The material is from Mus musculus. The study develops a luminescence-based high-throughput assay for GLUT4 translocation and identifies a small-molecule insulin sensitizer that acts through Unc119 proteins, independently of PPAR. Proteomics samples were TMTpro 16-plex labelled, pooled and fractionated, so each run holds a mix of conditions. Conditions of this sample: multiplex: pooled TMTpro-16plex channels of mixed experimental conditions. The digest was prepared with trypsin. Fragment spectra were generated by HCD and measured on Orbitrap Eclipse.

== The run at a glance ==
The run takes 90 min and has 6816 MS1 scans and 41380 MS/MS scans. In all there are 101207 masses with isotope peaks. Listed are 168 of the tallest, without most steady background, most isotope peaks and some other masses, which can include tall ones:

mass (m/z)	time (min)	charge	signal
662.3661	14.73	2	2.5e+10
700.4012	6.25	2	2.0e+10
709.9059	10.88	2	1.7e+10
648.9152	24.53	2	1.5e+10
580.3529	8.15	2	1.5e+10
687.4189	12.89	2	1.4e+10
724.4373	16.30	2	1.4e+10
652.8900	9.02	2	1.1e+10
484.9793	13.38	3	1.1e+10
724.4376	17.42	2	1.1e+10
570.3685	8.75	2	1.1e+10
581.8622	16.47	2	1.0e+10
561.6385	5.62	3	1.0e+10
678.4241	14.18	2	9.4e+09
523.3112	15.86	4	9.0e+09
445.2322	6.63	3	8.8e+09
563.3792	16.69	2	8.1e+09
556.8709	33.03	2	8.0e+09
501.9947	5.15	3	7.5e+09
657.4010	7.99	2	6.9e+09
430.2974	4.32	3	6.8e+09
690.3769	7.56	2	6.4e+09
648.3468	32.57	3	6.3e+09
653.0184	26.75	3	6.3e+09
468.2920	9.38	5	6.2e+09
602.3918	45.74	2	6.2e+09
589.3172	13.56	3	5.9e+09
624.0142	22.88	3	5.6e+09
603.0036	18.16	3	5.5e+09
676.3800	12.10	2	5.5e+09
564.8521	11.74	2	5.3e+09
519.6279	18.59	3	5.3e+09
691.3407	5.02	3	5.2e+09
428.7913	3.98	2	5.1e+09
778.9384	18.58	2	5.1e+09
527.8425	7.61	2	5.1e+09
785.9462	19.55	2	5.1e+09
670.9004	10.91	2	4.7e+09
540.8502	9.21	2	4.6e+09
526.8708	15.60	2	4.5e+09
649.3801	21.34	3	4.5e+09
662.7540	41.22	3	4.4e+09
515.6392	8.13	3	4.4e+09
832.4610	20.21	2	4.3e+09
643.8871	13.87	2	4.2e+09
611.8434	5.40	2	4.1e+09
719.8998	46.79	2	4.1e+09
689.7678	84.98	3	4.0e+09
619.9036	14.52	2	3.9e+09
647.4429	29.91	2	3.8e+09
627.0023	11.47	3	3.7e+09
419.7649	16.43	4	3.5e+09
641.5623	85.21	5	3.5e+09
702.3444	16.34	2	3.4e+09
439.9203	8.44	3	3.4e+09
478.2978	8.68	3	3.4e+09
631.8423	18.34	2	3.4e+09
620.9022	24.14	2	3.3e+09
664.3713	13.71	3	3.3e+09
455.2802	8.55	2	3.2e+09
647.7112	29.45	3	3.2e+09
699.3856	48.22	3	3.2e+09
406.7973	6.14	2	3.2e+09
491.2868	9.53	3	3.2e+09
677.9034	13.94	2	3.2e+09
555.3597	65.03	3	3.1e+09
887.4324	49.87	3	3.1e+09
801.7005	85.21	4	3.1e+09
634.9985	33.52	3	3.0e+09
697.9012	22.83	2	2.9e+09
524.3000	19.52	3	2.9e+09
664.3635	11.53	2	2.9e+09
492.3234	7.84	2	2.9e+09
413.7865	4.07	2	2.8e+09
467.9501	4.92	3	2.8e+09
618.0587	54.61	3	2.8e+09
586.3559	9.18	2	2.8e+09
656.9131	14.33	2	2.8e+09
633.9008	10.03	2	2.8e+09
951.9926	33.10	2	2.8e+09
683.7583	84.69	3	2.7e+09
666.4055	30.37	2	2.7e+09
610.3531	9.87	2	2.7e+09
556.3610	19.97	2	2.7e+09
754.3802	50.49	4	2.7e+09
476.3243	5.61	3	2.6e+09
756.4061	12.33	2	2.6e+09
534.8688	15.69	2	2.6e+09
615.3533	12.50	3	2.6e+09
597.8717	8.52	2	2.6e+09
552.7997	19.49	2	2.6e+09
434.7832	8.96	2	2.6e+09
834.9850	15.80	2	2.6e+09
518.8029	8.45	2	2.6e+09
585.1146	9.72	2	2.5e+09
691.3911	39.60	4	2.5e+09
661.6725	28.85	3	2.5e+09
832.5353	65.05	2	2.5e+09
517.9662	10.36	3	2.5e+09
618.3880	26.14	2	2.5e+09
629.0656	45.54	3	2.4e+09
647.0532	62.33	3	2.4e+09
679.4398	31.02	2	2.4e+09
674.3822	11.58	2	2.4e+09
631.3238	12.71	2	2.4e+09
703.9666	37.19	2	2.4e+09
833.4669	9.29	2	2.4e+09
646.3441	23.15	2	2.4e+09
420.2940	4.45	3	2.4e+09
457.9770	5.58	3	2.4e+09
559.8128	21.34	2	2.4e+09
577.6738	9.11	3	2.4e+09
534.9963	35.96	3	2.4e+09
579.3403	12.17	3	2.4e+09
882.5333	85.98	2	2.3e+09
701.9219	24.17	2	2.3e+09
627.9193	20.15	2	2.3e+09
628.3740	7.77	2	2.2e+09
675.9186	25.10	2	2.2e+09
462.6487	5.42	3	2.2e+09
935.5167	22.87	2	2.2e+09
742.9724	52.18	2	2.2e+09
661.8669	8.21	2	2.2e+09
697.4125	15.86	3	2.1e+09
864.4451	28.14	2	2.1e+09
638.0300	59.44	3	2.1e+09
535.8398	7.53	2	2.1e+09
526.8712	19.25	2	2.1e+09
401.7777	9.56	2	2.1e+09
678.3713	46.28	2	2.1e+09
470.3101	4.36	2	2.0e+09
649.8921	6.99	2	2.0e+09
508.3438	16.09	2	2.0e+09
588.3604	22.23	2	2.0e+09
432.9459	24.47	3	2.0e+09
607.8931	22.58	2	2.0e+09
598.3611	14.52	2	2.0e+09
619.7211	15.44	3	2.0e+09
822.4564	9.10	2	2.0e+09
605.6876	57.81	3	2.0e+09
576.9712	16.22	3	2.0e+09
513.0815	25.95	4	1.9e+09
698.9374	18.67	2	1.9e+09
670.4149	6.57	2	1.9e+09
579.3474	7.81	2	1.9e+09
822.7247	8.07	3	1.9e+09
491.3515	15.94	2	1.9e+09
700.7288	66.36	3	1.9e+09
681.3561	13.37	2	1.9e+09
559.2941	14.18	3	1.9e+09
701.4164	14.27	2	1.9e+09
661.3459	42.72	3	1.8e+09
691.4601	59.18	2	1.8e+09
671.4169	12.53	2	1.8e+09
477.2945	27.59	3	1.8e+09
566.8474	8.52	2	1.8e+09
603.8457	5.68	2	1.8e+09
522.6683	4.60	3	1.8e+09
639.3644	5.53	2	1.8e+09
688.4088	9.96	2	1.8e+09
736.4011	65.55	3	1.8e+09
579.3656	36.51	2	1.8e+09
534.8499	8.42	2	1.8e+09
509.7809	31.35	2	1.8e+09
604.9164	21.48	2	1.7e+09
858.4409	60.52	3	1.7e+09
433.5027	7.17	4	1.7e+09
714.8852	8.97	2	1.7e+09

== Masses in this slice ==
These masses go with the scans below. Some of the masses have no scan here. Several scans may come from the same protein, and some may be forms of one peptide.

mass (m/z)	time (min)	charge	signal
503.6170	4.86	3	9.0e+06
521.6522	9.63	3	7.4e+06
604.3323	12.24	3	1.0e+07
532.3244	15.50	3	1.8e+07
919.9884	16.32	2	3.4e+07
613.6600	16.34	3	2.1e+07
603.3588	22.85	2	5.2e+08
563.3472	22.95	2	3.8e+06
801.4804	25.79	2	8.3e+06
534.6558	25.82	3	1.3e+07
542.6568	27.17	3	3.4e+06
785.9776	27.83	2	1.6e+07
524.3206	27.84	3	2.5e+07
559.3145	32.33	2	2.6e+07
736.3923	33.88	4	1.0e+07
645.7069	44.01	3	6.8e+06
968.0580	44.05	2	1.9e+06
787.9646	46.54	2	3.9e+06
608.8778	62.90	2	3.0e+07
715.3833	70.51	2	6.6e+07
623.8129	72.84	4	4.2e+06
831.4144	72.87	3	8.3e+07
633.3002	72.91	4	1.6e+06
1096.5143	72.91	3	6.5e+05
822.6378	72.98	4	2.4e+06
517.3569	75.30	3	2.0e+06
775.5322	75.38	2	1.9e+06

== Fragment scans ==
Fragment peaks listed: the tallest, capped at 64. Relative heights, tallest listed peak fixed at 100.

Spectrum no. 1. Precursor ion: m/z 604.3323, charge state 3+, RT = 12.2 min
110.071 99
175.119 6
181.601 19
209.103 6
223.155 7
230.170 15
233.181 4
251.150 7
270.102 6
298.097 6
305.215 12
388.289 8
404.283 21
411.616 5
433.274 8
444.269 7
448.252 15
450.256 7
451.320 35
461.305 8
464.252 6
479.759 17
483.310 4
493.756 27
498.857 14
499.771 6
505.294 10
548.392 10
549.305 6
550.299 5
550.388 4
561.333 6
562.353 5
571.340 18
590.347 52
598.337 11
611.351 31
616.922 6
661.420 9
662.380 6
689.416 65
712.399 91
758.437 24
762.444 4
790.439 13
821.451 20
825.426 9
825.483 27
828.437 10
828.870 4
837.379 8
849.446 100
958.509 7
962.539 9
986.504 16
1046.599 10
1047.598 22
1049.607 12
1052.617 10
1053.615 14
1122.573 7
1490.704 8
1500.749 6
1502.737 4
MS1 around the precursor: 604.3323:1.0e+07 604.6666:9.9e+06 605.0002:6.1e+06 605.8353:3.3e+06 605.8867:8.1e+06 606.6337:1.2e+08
Sequence: [TMTpro]-VGEVC[Carbamidomethyl]HITC[Carbamidomethyl]K[TMTpro]
Confidence: 0.99
Protein: Peptidyl-prolyl cis-trans isomerase FKBP4 (Fkbp4, P30416)
Annotation: 110.071 imm H, 223.155 internal-HI-CO, 251.150 internal-HI, 270.102 internal-C[Carbamidomethyl]H-CO, 298.097 internal-C[Carbamidomethyl]H, 305.215 cleaved tag, 404.283 b1+, 451.320 y1+, 461.305 b2+, 493.756 b6++, 550.299 b7++, 562.353 a3+, 590.347 b3+, 611.351 y2+, 661.420 a4+, 689.416 b4+, 712.399 y3+, 821.451 a5+, 825.483 y4+, 849.446 b5+, 958.509 a6+, 962.539 y5+, 986.504 b6+, 1122.573 y6+

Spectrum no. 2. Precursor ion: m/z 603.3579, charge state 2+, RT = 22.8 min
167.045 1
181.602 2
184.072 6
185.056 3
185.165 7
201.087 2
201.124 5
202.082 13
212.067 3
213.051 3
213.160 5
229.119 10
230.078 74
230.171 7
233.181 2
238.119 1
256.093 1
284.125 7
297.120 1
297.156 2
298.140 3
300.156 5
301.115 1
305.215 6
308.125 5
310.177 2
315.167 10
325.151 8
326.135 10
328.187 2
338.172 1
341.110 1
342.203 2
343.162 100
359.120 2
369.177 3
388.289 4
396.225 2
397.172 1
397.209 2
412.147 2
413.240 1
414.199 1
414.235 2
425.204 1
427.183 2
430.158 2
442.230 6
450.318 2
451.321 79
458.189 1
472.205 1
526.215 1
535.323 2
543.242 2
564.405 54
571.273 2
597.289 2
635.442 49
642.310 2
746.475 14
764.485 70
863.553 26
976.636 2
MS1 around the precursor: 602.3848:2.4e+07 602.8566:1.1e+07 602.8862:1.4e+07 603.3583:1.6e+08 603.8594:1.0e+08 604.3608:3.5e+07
Sequence: NDLVEALK[TMTpro]
Confidence: 0.99
Protein: Isoform 2 of F-actin-capping protein subunit beta (Capzb, P47757-2) (or a close relative)
Annotation: 185.165 internal-LV-CO, 201.087 internal-EA, 201.124 internal-DL-CO, 202.082 a2+, 212.067 b2-H2O+, 213.051 b2-NH3+, 213.160 internal-LV, 229.119 internal-DL, 230.078 b2+, 300.156 internal-VEA, 305.215 cleaved tag, 315.167 a3+, 325.151 b3-H2O+, 326.135 b3-NH3+, 328.187 internal-DLV, 342.203 internal-LVE, 343.162 b3+, 413.240 internal-LVEA, 414.235 a4+, 425.204 b4-NH3+, 442.230 b4+, 451.321 y1+, 564.405 y2+, 571.273 b5+, 635.442 y3+, 642.310 b6+, 746.475 y4-H2O+, 764.485 y4+, 863.553 y5+, 976.636 y6+

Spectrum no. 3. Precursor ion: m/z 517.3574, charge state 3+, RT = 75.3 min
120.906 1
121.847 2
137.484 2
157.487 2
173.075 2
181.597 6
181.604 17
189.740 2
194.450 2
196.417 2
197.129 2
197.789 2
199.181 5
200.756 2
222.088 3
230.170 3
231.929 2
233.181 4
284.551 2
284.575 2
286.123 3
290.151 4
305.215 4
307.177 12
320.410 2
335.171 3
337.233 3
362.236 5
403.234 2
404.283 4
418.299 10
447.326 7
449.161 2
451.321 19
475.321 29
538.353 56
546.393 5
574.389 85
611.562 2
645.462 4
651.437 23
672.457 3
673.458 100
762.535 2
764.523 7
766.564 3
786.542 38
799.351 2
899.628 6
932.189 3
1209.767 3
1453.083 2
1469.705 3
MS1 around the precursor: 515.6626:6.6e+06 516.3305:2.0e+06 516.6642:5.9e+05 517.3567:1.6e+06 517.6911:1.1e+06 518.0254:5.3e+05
Sequence: [TMTpro]-GLVVLLISK[TMTpro]
Confidence: 0.99
Protein: All trans-polyprenyl-diphosphate synthase PDSS2 (Pdss2, Q33DR3)
Annotation: 305.215 cleaved tag, 362.236 b1+, 447.326 a2+, 451.321 y1+, 475.321 b2+, 538.353 y2+, 546.393 a3+, 574.389 b3+, 645.462 a4+, 651.437 y3+, 673.458 b4+, 764.523 y4+, 786.542 b5+, 899.628 b6+

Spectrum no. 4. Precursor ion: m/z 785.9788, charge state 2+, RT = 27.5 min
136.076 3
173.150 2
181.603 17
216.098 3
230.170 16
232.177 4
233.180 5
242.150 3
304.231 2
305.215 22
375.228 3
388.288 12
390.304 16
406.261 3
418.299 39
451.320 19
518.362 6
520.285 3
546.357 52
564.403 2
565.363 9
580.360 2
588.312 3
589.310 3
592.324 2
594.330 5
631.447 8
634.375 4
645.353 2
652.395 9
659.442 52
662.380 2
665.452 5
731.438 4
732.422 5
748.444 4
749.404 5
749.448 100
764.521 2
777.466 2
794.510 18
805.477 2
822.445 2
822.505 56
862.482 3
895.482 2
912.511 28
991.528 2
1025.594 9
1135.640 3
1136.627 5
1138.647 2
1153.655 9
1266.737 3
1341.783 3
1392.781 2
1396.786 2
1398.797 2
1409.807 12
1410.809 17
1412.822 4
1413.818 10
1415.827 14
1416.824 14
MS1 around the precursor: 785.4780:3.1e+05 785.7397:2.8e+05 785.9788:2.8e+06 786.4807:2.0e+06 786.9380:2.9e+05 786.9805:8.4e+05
Sequence: [TMTpro]-LQLYPSNK[TMTpro]
Confidence: 0.99
Protein: Peptidyl-prolyl cis-trans isomerase FKBP4 (Fkbp4, P30416)
Annotation: 136.076 imm Y, 242.150 internal-QL, 305.215 cleaved tag, 375.228 y4++, 390.304 a1+, 418.299 b1+, 451.320 y1+, 518.362 a2+, 546.357 b2+, 565.363 y2+, 631.447 a3+, 652.395 y3+, 659.442 b3+, 731.438 y4-H2O+, 732.422 y4-NH3+, 749.448 y4+, 777.466 precursor-NH3++, 794.510 a4+, 805.477 b4-NH3+, 822.505 b4+, 895.482 y5-NH3+, 912.511 y5+, 1025.594 y6+, 1135.640 y7-H2O+, 1136.627 y7-NH3+, 1153.655 y7+

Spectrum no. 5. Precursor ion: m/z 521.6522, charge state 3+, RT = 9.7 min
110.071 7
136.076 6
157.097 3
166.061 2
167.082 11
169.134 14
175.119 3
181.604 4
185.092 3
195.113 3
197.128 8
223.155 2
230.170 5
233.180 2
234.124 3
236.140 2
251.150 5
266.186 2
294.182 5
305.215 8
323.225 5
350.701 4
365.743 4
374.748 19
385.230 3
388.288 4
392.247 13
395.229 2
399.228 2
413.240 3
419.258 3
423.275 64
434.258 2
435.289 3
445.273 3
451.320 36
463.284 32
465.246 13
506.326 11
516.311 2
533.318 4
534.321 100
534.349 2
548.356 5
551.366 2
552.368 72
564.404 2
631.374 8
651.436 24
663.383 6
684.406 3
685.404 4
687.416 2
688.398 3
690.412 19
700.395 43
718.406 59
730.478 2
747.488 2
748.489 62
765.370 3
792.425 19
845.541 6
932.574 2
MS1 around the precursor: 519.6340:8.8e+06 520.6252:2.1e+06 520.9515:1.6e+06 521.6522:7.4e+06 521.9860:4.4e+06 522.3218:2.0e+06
Sequence: [TMTpro]-SAAPSPPVTK[TMTpro]
Confidence: 0.99
Protein: Tubulin-specific chaperone C (Tbcc, Q8VCN9)
Annotation: 157.097 internal-PS-CO, 167.082 internal-PS-H2O, 169.134 internal-PV-CO, 185.092 internal-PS, 195.113 internal-PP, 197.128 internal-PV, 294.182 internal-PPV, 305.215 cleaved tag, 365.743 y4-H2O++, 374.748 y4++, 392.247 b1+, 395.229 internal-PPVT, 423.275 y5++, 435.289 a2+, 445.273 b2-H2O+, 451.320 y1+, 463.284 b2+, 506.326 a3+, 516.311 b3-H2O+, 534.321 b3+, 552.368 y2+, 631.374 b4+, 651.436 y3+, 690.412 a5+, 700.395 b5-H2O+, 718.406 b5+, 730.478 y4-H2O+, 748.489 y4+, 845.541 y5+, 932.574 y6+

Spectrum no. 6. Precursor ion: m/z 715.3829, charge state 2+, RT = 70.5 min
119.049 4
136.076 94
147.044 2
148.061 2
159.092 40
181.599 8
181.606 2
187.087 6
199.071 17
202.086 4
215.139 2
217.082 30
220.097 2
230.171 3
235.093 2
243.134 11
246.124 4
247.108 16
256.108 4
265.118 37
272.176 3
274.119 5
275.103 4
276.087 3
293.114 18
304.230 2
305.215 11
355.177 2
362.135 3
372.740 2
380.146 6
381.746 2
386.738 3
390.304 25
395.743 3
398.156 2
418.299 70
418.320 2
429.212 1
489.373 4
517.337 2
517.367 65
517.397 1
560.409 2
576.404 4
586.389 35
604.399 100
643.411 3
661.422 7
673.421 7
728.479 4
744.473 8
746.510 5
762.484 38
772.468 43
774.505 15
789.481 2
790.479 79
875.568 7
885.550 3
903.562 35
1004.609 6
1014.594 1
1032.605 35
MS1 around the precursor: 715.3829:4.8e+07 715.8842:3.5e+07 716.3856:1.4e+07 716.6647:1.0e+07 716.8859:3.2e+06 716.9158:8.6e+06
Sequence: [TMTpro]-IVSWLEYES
Confidence: 0.99
Protein: Peptidyl-prolyl cis-trans isomerase FKBP4 (Fkbp4, P30416)
Annotation: 136.076 imm Y, 159.092 imm W, 215.139 internal-LE-CO, 217.082 y2-H2O+, 235.093 y2+, 243.134 internal-LE, 246.124 internal-SW-CO, 256.108 internal-SW-H2O, 265.118 internal-EY-CO, 274.119 internal-SW, 275.103 internal-EY-H2O, 293.114 internal-EY, 305.215 cleaved tag, 380.146 y3-H2O+, 390.304 a1+, 398.156 y3+, 418.299 b1+, 429.212 internal-WLE, 489.373 a2+, 517.367 b2+, 576.404 a3+, 586.389 b3-H2O+, 604.399 b3+, 762.484 a4+, 772.468 b4-H2O+, 790.479 b4+, 875.568 a5+, 885.550 b5-H2O+, 903.562 b5+, 1004.609 a6+, 1014.594 b6-H2O+, 1032.605 b6+

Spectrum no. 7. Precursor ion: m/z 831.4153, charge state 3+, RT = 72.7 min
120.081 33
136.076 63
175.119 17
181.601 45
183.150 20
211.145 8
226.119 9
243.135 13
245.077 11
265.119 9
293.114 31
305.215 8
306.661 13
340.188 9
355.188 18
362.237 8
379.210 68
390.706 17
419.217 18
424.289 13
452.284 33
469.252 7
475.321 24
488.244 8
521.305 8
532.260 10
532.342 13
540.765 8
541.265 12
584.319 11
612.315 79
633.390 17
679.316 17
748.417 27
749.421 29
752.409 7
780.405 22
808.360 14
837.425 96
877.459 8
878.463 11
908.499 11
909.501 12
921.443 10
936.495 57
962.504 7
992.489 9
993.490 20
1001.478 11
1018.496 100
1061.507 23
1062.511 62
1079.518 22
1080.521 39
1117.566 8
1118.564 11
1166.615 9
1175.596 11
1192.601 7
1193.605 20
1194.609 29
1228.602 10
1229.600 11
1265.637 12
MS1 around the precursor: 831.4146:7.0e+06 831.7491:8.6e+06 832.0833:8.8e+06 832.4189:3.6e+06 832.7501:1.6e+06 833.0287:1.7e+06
Sequence: [TMTpro]-FC[Carbamidomethyl]PAGVYEFVPLEQGDGFR
Confidence: 0.99
Protein: Electron transfer flavoprotein-ubiquinone oxidoreductase, mitochondrial (Etfdh, Q921G7)
Annotation: 120.081 imm F, 136.076 imm Y, 175.119 y1+, 183.150 internal-PL-CO, 211.145 internal-PL, 226.119 internal-PAG, 243.135 internal-LE, 265.119 internal-YE-CO, 293.114 internal-YE, 305.215 cleaved tag, 340.188 internal-PLE, 379.210 y3+, 424.289 a1+, 452.284 b1+, 584.319 a2+, 612.315 b2+, 679.316 y6+, 752.409 a4+, 780.405 b4+, 808.360 y7+, 837.425 b5+, 908.499 a6+, 909.501 a6+ isotope, 921.443 y8+, 936.495 b6+, 1001.478 y9-NH3+, 1018.496 y9+, 1117.566 y10+, 1118.564 y10+ isotope, 1228.602 b8+, 1229.600 b8+ isotope

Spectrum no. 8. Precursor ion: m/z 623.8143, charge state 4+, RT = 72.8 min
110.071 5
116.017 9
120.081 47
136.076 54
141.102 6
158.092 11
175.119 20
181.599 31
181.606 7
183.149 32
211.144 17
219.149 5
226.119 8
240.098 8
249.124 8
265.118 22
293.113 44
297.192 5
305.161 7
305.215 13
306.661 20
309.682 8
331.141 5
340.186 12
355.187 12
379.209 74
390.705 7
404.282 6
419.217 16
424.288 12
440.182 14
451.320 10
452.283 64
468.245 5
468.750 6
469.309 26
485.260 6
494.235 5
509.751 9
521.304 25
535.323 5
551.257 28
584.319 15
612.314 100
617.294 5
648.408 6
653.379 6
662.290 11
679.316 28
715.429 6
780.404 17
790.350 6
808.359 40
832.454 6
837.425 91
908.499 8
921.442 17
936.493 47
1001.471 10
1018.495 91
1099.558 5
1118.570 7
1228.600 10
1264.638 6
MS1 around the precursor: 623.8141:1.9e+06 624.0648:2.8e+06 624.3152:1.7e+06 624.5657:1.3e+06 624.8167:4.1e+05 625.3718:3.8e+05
Same neutral mass as scan 7, in a different charge state and at about the same time. Shared peaks include scan 7's b6+, b8+, y1+, y3+, y6+, y7+, y8+ and y9+.
Sequence: [TMTpro]-FC[Carbamidomethyl]PAGVYEFVPLEQGDGFR
Confidence: 0.99
Protein: Electron transfer flavoprotein-ubiquinone oxidoreductase, mitochondrial (Etfdh, Q921G7)
Annotation: 120.081 imm F, 136.076 imm Y, 158.092 y1-NH3+, 175.119 y1+, 183.149 internal-PL-CO, 211.144 internal-PL, 226.119 internal-PAG, 265.118 internal-YE-CO, 293.113 internal-YE, 305.161 y2-NH3+, 305.215 cleaved tag, 340.186 internal-PLE, 379.209 y3+, 424.288 a1+, 440.182 internal-YEF, 452.283 b1+, 468.245 internal-PLEQ, 494.235 y4+, 509.751 y9++, 551.257 y5+, 584.319 a2+, 612.314 b2+, 617.294 internal-PAGVYE, 662.290 y6-NH3+, 679.316 y6+, 780.404 b4+, 790.350 y7-H2O+, 808.359 y7+, 837.425 b5+, 908.499 a6+, 921.442 y8+, 936.493 b6+, 1001.471 y9-NH3+, 1018.495 y9+, 1099.558 b7+, 1228.600 b8+, 1264.638 y11+

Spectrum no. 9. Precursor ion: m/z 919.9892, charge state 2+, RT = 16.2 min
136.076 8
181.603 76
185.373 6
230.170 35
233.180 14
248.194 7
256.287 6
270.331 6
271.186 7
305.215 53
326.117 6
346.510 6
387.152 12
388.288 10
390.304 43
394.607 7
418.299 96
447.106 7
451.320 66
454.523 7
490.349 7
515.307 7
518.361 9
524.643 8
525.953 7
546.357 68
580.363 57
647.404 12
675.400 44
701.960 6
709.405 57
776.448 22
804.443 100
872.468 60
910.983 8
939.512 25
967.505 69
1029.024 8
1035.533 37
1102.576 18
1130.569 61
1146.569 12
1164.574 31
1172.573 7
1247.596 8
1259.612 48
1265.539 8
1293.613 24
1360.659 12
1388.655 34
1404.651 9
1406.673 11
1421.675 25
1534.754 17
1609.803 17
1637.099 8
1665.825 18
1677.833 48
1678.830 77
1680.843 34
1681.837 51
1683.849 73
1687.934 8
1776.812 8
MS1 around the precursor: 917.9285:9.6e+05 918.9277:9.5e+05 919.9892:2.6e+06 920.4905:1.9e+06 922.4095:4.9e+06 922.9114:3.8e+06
Sequence: [TMTpro]-LQEEYYEEK[TMTpro]
Confidence: 0.99
Protein: B-cell CLL/lymphoma 9-like protein (Bcl9l, Q67FY2)
Annotation: 136.076 imm Y, 305.215 cleaved tag, 387.152 internal-QEE, 390.304 a1+, 418.299 b1+, 451.320 y1+, 518.361 a2+, 546.357 b2+, 580.363 y2+, 647.404 a3+, 675.400 b3+, 709.405 y3+, 776.448 a4+, 804.443 b4+, 872.468 y4+, 910.983 precursor-H2O++, 939.512 a5+, 967.505 b5+, 1035.533 y5+, 1102.576 a6+, 1130.569 b6+, 1146.569 y6-H2O+, 1164.574 y6+, 1259.612 b7+, 1293.613 y7+, 1360.659 a8+, 1388.655 b8+, 1404.651 y8-NH3+, 1421.675 y8+

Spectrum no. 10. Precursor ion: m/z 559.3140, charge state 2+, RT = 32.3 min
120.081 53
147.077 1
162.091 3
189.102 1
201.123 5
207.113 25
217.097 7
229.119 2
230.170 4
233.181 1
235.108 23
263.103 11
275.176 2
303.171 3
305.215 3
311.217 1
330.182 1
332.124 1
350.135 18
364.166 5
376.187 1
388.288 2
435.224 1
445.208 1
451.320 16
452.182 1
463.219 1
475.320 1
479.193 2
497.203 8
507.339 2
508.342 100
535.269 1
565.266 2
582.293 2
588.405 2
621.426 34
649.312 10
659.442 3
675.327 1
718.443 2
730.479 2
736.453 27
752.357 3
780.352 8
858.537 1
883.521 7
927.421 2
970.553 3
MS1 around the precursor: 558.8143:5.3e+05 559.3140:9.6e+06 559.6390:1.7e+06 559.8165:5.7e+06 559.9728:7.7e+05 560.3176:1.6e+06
Sequence: FSFDLGK[TMTpro]
Confidence: 0.99
Protein: Peptidyl-prolyl cis-trans isomerase FKBP4 (Fkbp4, P30416)
Annotation: 120.081 imm F, 201.123 internal-DL-CO, 207.113 a2+, 217.097 b2-H2O+, 229.119 internal-DL, 235.108 b2+, 263.103 internal-FD, 305.215 cleaved tag, 332.124 internal-SFD-H2O, 350.135 internal-SFD, 364.166 b3-H2O+, 376.187 internal-FDL, 451.320 y1+, 463.219 internal-SFDL, 479.193 b4-H2O+, 497.203 b4+, 508.342 y2+, 621.426 y3+, 718.443 y4-H2O+, 736.453 y4+, 883.521 y5+, 970.553 y6+

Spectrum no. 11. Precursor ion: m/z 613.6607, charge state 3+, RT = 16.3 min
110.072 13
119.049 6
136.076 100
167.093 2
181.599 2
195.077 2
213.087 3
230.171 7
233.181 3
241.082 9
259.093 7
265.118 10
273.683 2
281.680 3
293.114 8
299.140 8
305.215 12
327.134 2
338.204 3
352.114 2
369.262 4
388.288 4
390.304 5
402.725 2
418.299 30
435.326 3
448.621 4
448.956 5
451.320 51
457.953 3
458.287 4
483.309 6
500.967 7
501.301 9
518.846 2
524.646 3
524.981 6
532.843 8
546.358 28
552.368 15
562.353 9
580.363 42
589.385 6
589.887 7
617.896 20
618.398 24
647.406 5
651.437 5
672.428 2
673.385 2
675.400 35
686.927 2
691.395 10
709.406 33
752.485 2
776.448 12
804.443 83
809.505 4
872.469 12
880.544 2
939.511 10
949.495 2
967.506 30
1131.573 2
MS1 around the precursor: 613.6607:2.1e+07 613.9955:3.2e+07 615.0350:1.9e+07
The same neutral mass as scan 9, at another charge and at about the same time. Recurring here: that scan's b2+, b3+, b4+, b5+, y1+, y2+, y3+ and y4+.
Sequence: [TMTpro]-LQEEYYEEK[TMTpro]
Confidence: 0.99
Protein: B-cell CLL/lymphoma 9-like protein (Bcl9l, Q67FY2)
Annotation: 136.076 imm Y, 241.082 internal-EE-H2O, 259.093 internal-EE, 265.118 internal-EY-CO, 281.680 y2-H2O++, 293.114 internal-EY, 299.140 internal-YY-CO, 305.215 cleaved tag, 327.134 internal-YY, 390.304 a1+, 418.299 b1+, 451.320 y1+, 546.358 b2+, 562.353 y2-H2O+, 580.363 y2+, 647.406 a3+, 675.400 b3+, 691.395 y3-H2O+, 709.406 y3+, 776.448 a4+, 804.443 b4+, 872.469 y4+, 939.511 a5+, 949.495 b5-H2O+, 967.506 b5+
Probable co-eluting peptide: [TMTpro]-K[TMTpro]PMVLGHEAAGTVTK[TMTpro] (4+, m/z 613.62): 552.368 y2+, 651.437 y3+, 752.485 y4+, 809.505 y5+, 880.544 y6+

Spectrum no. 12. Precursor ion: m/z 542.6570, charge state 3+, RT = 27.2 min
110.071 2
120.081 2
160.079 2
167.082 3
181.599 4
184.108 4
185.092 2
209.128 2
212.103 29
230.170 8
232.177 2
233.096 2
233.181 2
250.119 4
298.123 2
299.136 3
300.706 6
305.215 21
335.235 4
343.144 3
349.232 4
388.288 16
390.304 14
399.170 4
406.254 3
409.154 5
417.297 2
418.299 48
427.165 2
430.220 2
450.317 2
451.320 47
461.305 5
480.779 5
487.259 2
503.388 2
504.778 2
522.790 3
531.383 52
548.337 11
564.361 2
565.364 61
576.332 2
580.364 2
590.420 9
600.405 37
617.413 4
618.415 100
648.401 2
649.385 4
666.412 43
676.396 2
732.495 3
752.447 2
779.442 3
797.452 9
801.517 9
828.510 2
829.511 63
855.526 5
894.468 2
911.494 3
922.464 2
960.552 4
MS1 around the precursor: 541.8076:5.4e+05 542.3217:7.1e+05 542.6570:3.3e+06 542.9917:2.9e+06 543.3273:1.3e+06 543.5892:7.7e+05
Sequence: [TMTpro]-ILSPNMTNK[TMTpro]
Confidence: 0.99
Protein: Transforming acidic coiled-coil-containing protein 3 (Tacc3, Q9JJ11)
Annotation: 167.082 internal-SP-H2O, 184.108 internal-PN-CO, 185.092 internal-SP, 212.103 internal-PN, 233.096 internal-MT, 299.136 internal-SPN, 305.215 cleaved tag, 343.144 internal-PNM, 390.304 a1+, 418.299 b1+, 451.320 y1+, 503.388 a2+, 504.778 y6++, 531.383 b2+, 548.337 y2-NH3+, 565.364 y2+, 590.420 a3+, 600.405 b3-H2O+, 618.415 b3+, 648.401 y3-H2O+, 649.385 y3-NH3+, 666.412 y3+, 779.442 y4-H2O+, 797.452 y4+, 801.517 a5+, 829.511 b5+, 894.468 y5-NH3+, 911.494 y5+, 960.552 b6+

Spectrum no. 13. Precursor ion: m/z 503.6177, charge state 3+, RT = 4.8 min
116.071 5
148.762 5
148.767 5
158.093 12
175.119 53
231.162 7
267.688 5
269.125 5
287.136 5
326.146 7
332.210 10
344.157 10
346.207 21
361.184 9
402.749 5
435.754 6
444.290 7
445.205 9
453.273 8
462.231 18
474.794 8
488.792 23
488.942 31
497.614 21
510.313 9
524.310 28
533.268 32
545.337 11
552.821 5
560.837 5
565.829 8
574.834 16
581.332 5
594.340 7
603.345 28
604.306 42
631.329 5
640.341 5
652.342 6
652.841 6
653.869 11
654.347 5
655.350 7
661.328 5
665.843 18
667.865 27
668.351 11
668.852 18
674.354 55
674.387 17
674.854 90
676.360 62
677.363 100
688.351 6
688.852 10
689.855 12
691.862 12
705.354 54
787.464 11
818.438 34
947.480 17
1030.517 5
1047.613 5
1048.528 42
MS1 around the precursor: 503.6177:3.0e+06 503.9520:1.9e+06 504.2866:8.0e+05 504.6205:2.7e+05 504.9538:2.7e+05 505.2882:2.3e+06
Sequence: [TMTpro]-RTELTAATGER
Confidence: 0.99
Protein: Disco-interacting protein 2 homolog B (Dip2b, Q3UH60)
Annotation: 158.093 y1-NH3+, 175.119 y1+, 231.162 b1++, 287.136 y2-NH3+, 344.157 y3-NH3+, 346.207 b3++, 361.184 y3+, 402.749 b4++, 445.205 y4-NH3+, 453.273 b5++, 462.231 y4+, 488.792 b6++, 497.614 precursor-H2O+++, 524.310 b7++, 533.268 y5+, 545.337 b2-NH3+, 565.829 b8-H2O++, 574.834 b8++, 594.340 b9-H2O++, 603.345 b9++, 604.306 y6+, 667.865 b10++, 674.387 b3-NH3+, 705.354 y7+, 787.464 b4-NH3+, 818.438 y8+, 947.480 y9+, 1030.517 y10-H2O+, 1047.613 b7+, 1048.528 y10+

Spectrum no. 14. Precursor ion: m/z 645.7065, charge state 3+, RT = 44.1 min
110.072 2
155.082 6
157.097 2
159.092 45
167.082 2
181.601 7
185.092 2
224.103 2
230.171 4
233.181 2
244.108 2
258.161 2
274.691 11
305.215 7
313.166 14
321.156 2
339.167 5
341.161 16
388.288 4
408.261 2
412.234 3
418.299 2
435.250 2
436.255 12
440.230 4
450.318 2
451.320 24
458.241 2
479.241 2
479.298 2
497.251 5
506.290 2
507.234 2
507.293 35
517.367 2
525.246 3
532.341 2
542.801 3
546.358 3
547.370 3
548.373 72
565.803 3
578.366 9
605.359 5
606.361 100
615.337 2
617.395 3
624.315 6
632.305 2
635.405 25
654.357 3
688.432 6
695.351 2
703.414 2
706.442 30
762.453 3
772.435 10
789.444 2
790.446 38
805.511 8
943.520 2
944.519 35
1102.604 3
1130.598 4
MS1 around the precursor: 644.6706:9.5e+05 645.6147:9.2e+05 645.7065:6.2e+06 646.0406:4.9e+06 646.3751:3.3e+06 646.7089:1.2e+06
Sequence: [TMTpro]-MAVPSPGWVASPK[TMTpro]
Confidence: 0.99
Protein: B-cell CLL/lymphoma 9-like protein (Bcl9l, Q67FY2)
Annotation: 155.082 internal-PG, 157.097 internal-PS-CO, 159.092 imm W, 167.082 internal-PS-H2O, 185.092 internal-PS, 244.108 internal-GW, 274.691 y2++, 305.215 cleaved tag, 339.167 internal-PSPG, 341.161 internal-PGW, 408.261 a1+, 436.255 b1+, 440.230 internal-PGWV, 451.320 y1+, 479.298 a2+, 507.293 b2+, 525.246 internal-PSPGW, 548.373 y2+, 578.366 a3+, 606.361 b3+, 617.395 y3-H2O+, 624.315 internal-PSPGWV, 635.405 y3+, 688.432 y4-H2O+, 703.414 b4+, 706.442 y4+, 762.453 a5+, 772.435 b5-H2O+, 790.446 b5+, 805.511 y5+, 944.519 b7+, 1102.604 a8+, 1130.598 b8+

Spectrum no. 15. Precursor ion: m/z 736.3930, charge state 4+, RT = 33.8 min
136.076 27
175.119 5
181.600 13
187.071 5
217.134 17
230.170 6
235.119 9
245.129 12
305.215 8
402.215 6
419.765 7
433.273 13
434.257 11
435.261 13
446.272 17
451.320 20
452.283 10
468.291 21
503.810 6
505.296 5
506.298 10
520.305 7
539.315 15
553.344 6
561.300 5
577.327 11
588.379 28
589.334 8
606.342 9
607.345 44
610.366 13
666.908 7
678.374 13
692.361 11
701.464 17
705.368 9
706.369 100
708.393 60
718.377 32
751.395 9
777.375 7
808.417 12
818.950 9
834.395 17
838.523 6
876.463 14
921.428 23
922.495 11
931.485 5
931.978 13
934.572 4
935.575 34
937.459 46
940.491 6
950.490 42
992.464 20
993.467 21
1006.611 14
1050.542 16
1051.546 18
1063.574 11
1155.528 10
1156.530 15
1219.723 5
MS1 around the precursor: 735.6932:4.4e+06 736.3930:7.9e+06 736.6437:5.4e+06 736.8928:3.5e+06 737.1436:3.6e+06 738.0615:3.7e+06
Sequence: [TMTpro]-QSGEPFLQDGSC[Carbamidomethyl]INVAPHLHK[TMTpro]
Confidence: 0.99
Protein: Lysine-specific demethylase 3B (Kdm3b, Q6ZPY7)
Annotation: 187.071 internal-GE, 217.134 internal-PF-CO, 235.119 internal-PH, 245.129 internal-PF, 305.215 cleaved tag, 419.765 y4++, 433.273 b1+, 451.320 y1+, 468.291 y5++, 503.810 y6++, 520.305 b2+, 553.344 y7++, 577.327 b3+, 588.379 y2+, 610.366 y8++, 666.908 y9++, 678.374 a4+, 701.464 y3+, 706.369 b4+, 808.417 y19+++, 818.950 y12++, 838.523 y4+, 876.463 y13++, 922.495 a6+, 931.485 y14-H2O++, 931.978 y14-NH3++, 935.575 y5+, 940.491 y14++, 950.490 b6+, 1006.611 y6+, 1063.574 b7+, 1219.723 y8+
Probable co-eluting peptide: [TMTpro]-FSPDGELYASGSEDGTLR (3+, m/z 735.69): 175.119 y1+, 446.272 y4+, 539.315 b2+, 561.300 y5+, 751.395 b4+, 777.375 y7+, 834.395 y8+, 921.428 y9+, 937.459 b6+, 992.464 y10+, 1050.542 b7+, 1155.528 y11+

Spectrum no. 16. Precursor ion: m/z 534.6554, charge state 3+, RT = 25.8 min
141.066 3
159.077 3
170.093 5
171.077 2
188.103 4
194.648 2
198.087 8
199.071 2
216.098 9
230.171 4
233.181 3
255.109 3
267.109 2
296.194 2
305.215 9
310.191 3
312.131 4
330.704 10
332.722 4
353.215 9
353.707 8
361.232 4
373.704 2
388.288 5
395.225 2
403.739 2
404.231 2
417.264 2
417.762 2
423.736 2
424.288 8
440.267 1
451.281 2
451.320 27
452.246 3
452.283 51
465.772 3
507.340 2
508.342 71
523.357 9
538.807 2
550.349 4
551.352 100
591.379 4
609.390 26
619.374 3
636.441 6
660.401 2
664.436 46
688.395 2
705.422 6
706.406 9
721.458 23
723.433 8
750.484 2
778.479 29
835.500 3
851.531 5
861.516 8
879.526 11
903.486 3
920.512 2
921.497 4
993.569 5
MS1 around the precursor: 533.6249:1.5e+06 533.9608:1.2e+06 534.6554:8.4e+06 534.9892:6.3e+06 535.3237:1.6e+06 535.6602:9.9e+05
Sequence: [TMTpro]-FVIGGTNTGK[TMTpro]
Confidence: 0.99
Protein: WD repeat-containing protein 89 (Wdr89, Q9D0R9)
Annotation: 141.066 internal-GT-H2O, 159.077 internal-GT, 188.103 internal-TN-CO, 198.087 internal-TN-H2O, 216.098 internal-TN, 296.194 y3-H2O++, 305.215 cleaved tag, 353.215 y4-H2O++, 353.707 y4-NH3++, 403.739 y5-H2O++, 404.231 y5-NH3++, 424.288 a1+, 451.320 y1+, 452.283 b1+, 508.342 y2+, 523.357 a2+, 551.352 b2+, 591.379 y3-H2O+, 609.390 y3+, 636.441 a3+, 664.436 b3+, 705.422 y4-H2O+, 706.406 y4-NH3+, 721.458 b4+, 723.433 y4+, 750.484 a5+, 778.479 b5+, 851.531 a6+, 861.516 b6-H2O+, 879.526 b6+, 920.512 y7-H2O+, 921.497 y7-NH3+, 993.569 b7+

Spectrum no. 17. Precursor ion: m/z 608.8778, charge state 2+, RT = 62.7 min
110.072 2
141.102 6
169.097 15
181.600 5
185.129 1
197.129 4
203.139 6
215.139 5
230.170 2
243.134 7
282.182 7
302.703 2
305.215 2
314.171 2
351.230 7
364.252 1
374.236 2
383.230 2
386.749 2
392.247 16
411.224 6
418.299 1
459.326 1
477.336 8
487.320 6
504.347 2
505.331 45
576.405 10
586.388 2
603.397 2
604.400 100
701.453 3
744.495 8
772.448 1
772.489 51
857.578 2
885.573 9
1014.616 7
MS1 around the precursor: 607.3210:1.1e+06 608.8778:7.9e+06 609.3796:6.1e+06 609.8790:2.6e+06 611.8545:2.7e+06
Sequence: no confident match

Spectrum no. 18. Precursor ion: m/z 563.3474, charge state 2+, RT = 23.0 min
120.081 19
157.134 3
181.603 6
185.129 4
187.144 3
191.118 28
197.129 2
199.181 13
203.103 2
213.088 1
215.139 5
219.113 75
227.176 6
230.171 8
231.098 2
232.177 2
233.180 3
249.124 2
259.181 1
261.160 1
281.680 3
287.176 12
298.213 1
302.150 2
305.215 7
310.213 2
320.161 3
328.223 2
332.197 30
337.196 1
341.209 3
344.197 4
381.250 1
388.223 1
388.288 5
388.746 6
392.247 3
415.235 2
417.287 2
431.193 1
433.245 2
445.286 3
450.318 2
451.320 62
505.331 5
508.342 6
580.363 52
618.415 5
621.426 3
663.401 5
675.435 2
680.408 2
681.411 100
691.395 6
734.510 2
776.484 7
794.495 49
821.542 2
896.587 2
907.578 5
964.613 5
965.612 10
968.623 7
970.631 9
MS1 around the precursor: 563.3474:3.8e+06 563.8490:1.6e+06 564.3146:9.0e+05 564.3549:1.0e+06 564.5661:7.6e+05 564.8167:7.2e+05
Sequence: FAILTEK[TMTpro]
Confidence: 0.98
Protein: Electron transfer flavoprotein-ubiquinone oxidoreductase, mitochondrial (Etfdh, Q921G7)
Annotation: 120.081 imm F, 157.134 internal-AI-CO, 185.129 internal-AI, 187.144 internal-LT-CO, 191.118 a2+, 197.129 internal-LT-H2O, 199.181 internal-IL-CO, 203.103 internal-TE-CO, 213.088 internal-TE-H2O, 215.139 internal-LT, 219.113 b2+, 227.176 internal-IL, 231.098 internal-TE, 298.213 internal-AIL, 305.215 cleaved tag, 310.213 internal-ILT-H2O, 328.223 internal-ILT, 332.197 b3+, 388.746 y4-H2O++, 451.320 y1+, 580.363 y2+, 663.401 y3-H2O+, 681.411 y3+, 776.484 y4-H2O+, 794.495 y4+, 907.578 y5+

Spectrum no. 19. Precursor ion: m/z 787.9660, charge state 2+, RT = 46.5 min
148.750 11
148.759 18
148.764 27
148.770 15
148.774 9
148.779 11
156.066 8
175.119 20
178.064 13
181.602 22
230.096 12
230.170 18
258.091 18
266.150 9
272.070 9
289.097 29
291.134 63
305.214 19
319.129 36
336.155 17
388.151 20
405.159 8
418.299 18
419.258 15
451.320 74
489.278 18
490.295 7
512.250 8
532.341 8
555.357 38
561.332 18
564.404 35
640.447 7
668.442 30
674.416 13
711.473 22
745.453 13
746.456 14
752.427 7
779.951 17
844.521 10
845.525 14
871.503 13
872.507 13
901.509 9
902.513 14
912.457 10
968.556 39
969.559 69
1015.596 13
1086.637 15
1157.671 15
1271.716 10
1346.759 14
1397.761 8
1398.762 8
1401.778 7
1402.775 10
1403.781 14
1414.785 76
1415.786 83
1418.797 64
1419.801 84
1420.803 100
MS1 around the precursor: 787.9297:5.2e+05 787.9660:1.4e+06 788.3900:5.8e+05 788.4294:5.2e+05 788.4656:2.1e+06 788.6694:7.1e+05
Sequence: [TMTpro]-NAAIAVLENTVR
Confidence: 0.90
Protein: Coiled-coil domain-containing protein 92 (Ccdc92, Q8VDN4)
Annotation: 175.119 y1+, 305.214 cleaved tag, 419.258 b1+, 489.278 y4+, 490.295 b2+, 561.332 b3+, 674.416 b4+, 745.453 b5+, 844.521 b6+, 901.509 y8+

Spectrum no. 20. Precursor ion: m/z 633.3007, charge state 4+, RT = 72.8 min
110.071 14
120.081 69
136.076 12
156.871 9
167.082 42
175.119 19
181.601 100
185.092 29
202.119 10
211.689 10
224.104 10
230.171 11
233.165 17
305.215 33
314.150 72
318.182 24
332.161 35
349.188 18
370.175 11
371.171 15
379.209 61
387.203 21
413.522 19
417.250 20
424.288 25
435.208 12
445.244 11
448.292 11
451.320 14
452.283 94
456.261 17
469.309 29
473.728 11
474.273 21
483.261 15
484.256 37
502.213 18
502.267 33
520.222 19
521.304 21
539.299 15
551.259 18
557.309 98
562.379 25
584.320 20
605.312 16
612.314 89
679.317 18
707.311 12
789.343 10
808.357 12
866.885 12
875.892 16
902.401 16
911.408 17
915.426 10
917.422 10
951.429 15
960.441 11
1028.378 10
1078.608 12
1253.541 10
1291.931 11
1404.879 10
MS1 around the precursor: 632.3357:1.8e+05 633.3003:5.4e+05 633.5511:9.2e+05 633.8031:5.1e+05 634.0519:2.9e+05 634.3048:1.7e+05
Relative to scan 8, this peptide measures about 37.95 Da heavier. Recurring here: that scan's b1+, b2+, y1+, y3+, y5+, y6+ and y7+.
Sequence: [TMTpro]-FC[Carbamidomethyl]PAGVYEFVPLEQGDGFR plus a potassium ion in place of a proton (+37.956 Da), site not determined
Confidence: 0.90
Protein: Electron transfer flavoprotein-ubiquinone oxidoreductase, mitochondrial (Etfdh, Q921G7)
Annotation: 120.081 imm F, 136.076 imm Y, 175.119 y1+, 305.215 cleaved tag, 379.209 y3+, 424.288 a1+, 452.283 b1+, 551.259 y5+, 584.320 a2+, 612.314 b2+, 679.317 y6+, 707.311 y12-H2O++, 789.343 y13-NH3++, 808.357 y7+, 866.885 y15-H2O++, 875.892 y15++, 902.401 y16-H2O++, 911.408 y16++, 951.429 y17-NH3++

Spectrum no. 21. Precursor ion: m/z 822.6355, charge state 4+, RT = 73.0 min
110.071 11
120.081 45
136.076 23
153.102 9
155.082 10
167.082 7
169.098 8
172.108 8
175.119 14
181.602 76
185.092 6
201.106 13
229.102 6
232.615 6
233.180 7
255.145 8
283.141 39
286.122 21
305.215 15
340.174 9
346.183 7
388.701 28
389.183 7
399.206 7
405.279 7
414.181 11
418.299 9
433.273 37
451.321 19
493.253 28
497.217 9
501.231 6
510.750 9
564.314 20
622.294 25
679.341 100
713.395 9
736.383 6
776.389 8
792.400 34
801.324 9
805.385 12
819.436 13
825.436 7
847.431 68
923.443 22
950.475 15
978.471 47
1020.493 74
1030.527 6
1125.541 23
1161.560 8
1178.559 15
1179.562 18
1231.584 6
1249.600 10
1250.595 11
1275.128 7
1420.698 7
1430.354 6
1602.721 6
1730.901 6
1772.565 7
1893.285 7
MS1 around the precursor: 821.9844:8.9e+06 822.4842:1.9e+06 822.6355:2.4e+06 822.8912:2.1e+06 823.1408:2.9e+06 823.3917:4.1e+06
Sequence: [TMTpro]-QMDPAMFPGQMTGGDGLAGTPMGIEFGGGR
Confidence: 0.99
Protein: B-cell CLL/lymphoma 9-like protein (Bcl9l, Q67FY2)
Annotation: 120.081 imm F, 155.082 internal-PG, 169.098 internal-PA, 175.119 y1+, 201.106 internal-PM-CO, 229.102 internal-PM, 283.141 internal-PGQ, 286.122 internal-PMG, 305.215 cleaved tag, 346.183 y4+, 399.206 internal-PMGI, 405.279 a1+, 414.181 internal-PGQM, 433.273 b1+, 493.253 y5+, 510.750 y10++, 564.314 b2+, 622.294 y6+, 679.341 b3+, 776.389 b4+, 792.400 y8+, 819.436 a5+, 847.431 b5+, 923.443 y9+, 950.475 a6+, 978.471 b6+, 1020.493 y10+, 1125.541 b7+, 1178.559 y12+, 1179.562 y12+ isotope, 1231.584 y13-H2O+, 1249.600 y13+, 1250.595 y13+ isotope

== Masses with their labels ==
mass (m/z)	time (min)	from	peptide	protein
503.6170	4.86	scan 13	[TMTpro]-RTELTAATGER	Dip2b
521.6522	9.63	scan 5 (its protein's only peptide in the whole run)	[TMTpro]-SAAPSPPVTK[TMTpro]	Tbcc (rests on one peptide)
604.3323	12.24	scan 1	[TMTpro]-VGEVC[Carbamidomethyl]HITC[Carbamidomethyl]K[TMTpro]	Fkbp4
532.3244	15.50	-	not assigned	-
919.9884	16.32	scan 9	[TMTpro]-LQEEYYEEK[TMTpro]	Bcl9l
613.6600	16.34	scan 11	[TMTpro]-LQEEYYEEK[TMTpro]	Bcl9l
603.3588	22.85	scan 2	NDLVEALK[TMTpro]	Capzb (or a close relative)
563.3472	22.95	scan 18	FAILTEK[TMTpro]	Etfdh
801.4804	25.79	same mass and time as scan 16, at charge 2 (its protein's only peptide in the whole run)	[TMTpro]-FVIGGTNTGK[TMTpro]	Wdr89 (rests on one peptide)
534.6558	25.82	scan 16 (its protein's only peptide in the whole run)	[TMTpro]-FVIGGTNTGK[TMTpro]	Wdr89 (rests on one peptide)
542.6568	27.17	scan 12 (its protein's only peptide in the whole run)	[TMTpro]-ILSPNMTNK[TMTpro]	Tacc3 (rests on one peptide)
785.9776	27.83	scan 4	[TMTpro]-LQLYPSNK[TMTpro]	Fkbp4
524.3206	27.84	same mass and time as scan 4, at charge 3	[TMTpro]-LQLYPSNK[TMTpro]	Fkbp4
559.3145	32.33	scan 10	FSFDLGK[TMTpro]	Fkbp4
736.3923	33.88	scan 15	[TMTpro]-QSGEPFLQDGSC[Carbamidomethyl]INVAPHLHK[TMTpro]	Kdm3b
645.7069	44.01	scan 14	[TMTpro]-MAVPSPGWVASPK[TMTpro]	Bcl9l
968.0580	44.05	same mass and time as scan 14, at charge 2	[TMTpro]-MAVPSPGWVASPK[TMTpro]	Bcl9l
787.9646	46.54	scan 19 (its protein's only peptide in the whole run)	[TMTpro]-NAAIAVLENTVR	Ccdc92 (rests on one peptide)
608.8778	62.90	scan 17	not assigned	-
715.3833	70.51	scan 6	[TMTpro]-IVSWLEYES	Fkbp4
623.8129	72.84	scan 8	[TMTpro]-FC[Carbamidomethyl]PAGVYEFVPLEQGDGFR	Etfdh
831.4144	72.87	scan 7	[TMTpro]-FC[Carbamidomethyl]PAGVYEFVPLEQGDGFR	Etfdh
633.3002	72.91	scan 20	[TMTpro]-FC[Carbamidomethyl]PAGVYEFVPLEQGDGFR with a potassium ion in place of a proton (+37.956 Da); the site is not settled	Etfdh
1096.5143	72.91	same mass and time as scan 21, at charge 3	[TMTpro]-QMDPAMFPGQMTGGDGLAGTPMGIEFGGGR	Bcl9l
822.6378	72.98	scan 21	[TMTpro]-QMDPAMFPGQMTGGDGLAGTPMGIEFGGGR	Bcl9l
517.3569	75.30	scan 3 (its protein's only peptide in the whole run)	[TMTpro]-GLVVLLISK[TMTpro]	Pdss2 (rests on one peptide)
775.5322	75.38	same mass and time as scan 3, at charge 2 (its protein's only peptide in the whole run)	[TMTpro]-GLVVLLISK[TMTpro]	Pdss2 (rests on one peptide)

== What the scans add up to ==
- Scans 1, 4, 6 and 10: 4 peptides of Peptidyl-prolyl cis-trans isomerase FKBP4 (Fkbp4, P30416). These scans cover residues 77-83, 99-108, 296-304 and 380-387 of its 458 residues.
- Scans 7, 8, 18 and 20: 2 peptides of Electron transfer flavoprotein-ubiquinone oxidoreductase, mitochondrial (Etfdh, Q921G7). These scans cover residues 146-152 and 559-577 of its 616 residues.
- Scans 9, 11, 14 and 21: 3 peptides of B-cell CLL/lymphoma 9-like protein (Bcl9l, Q67FY2). These scans cover residues 520-528, 714-743 and 997-1009 of its 1494 residues.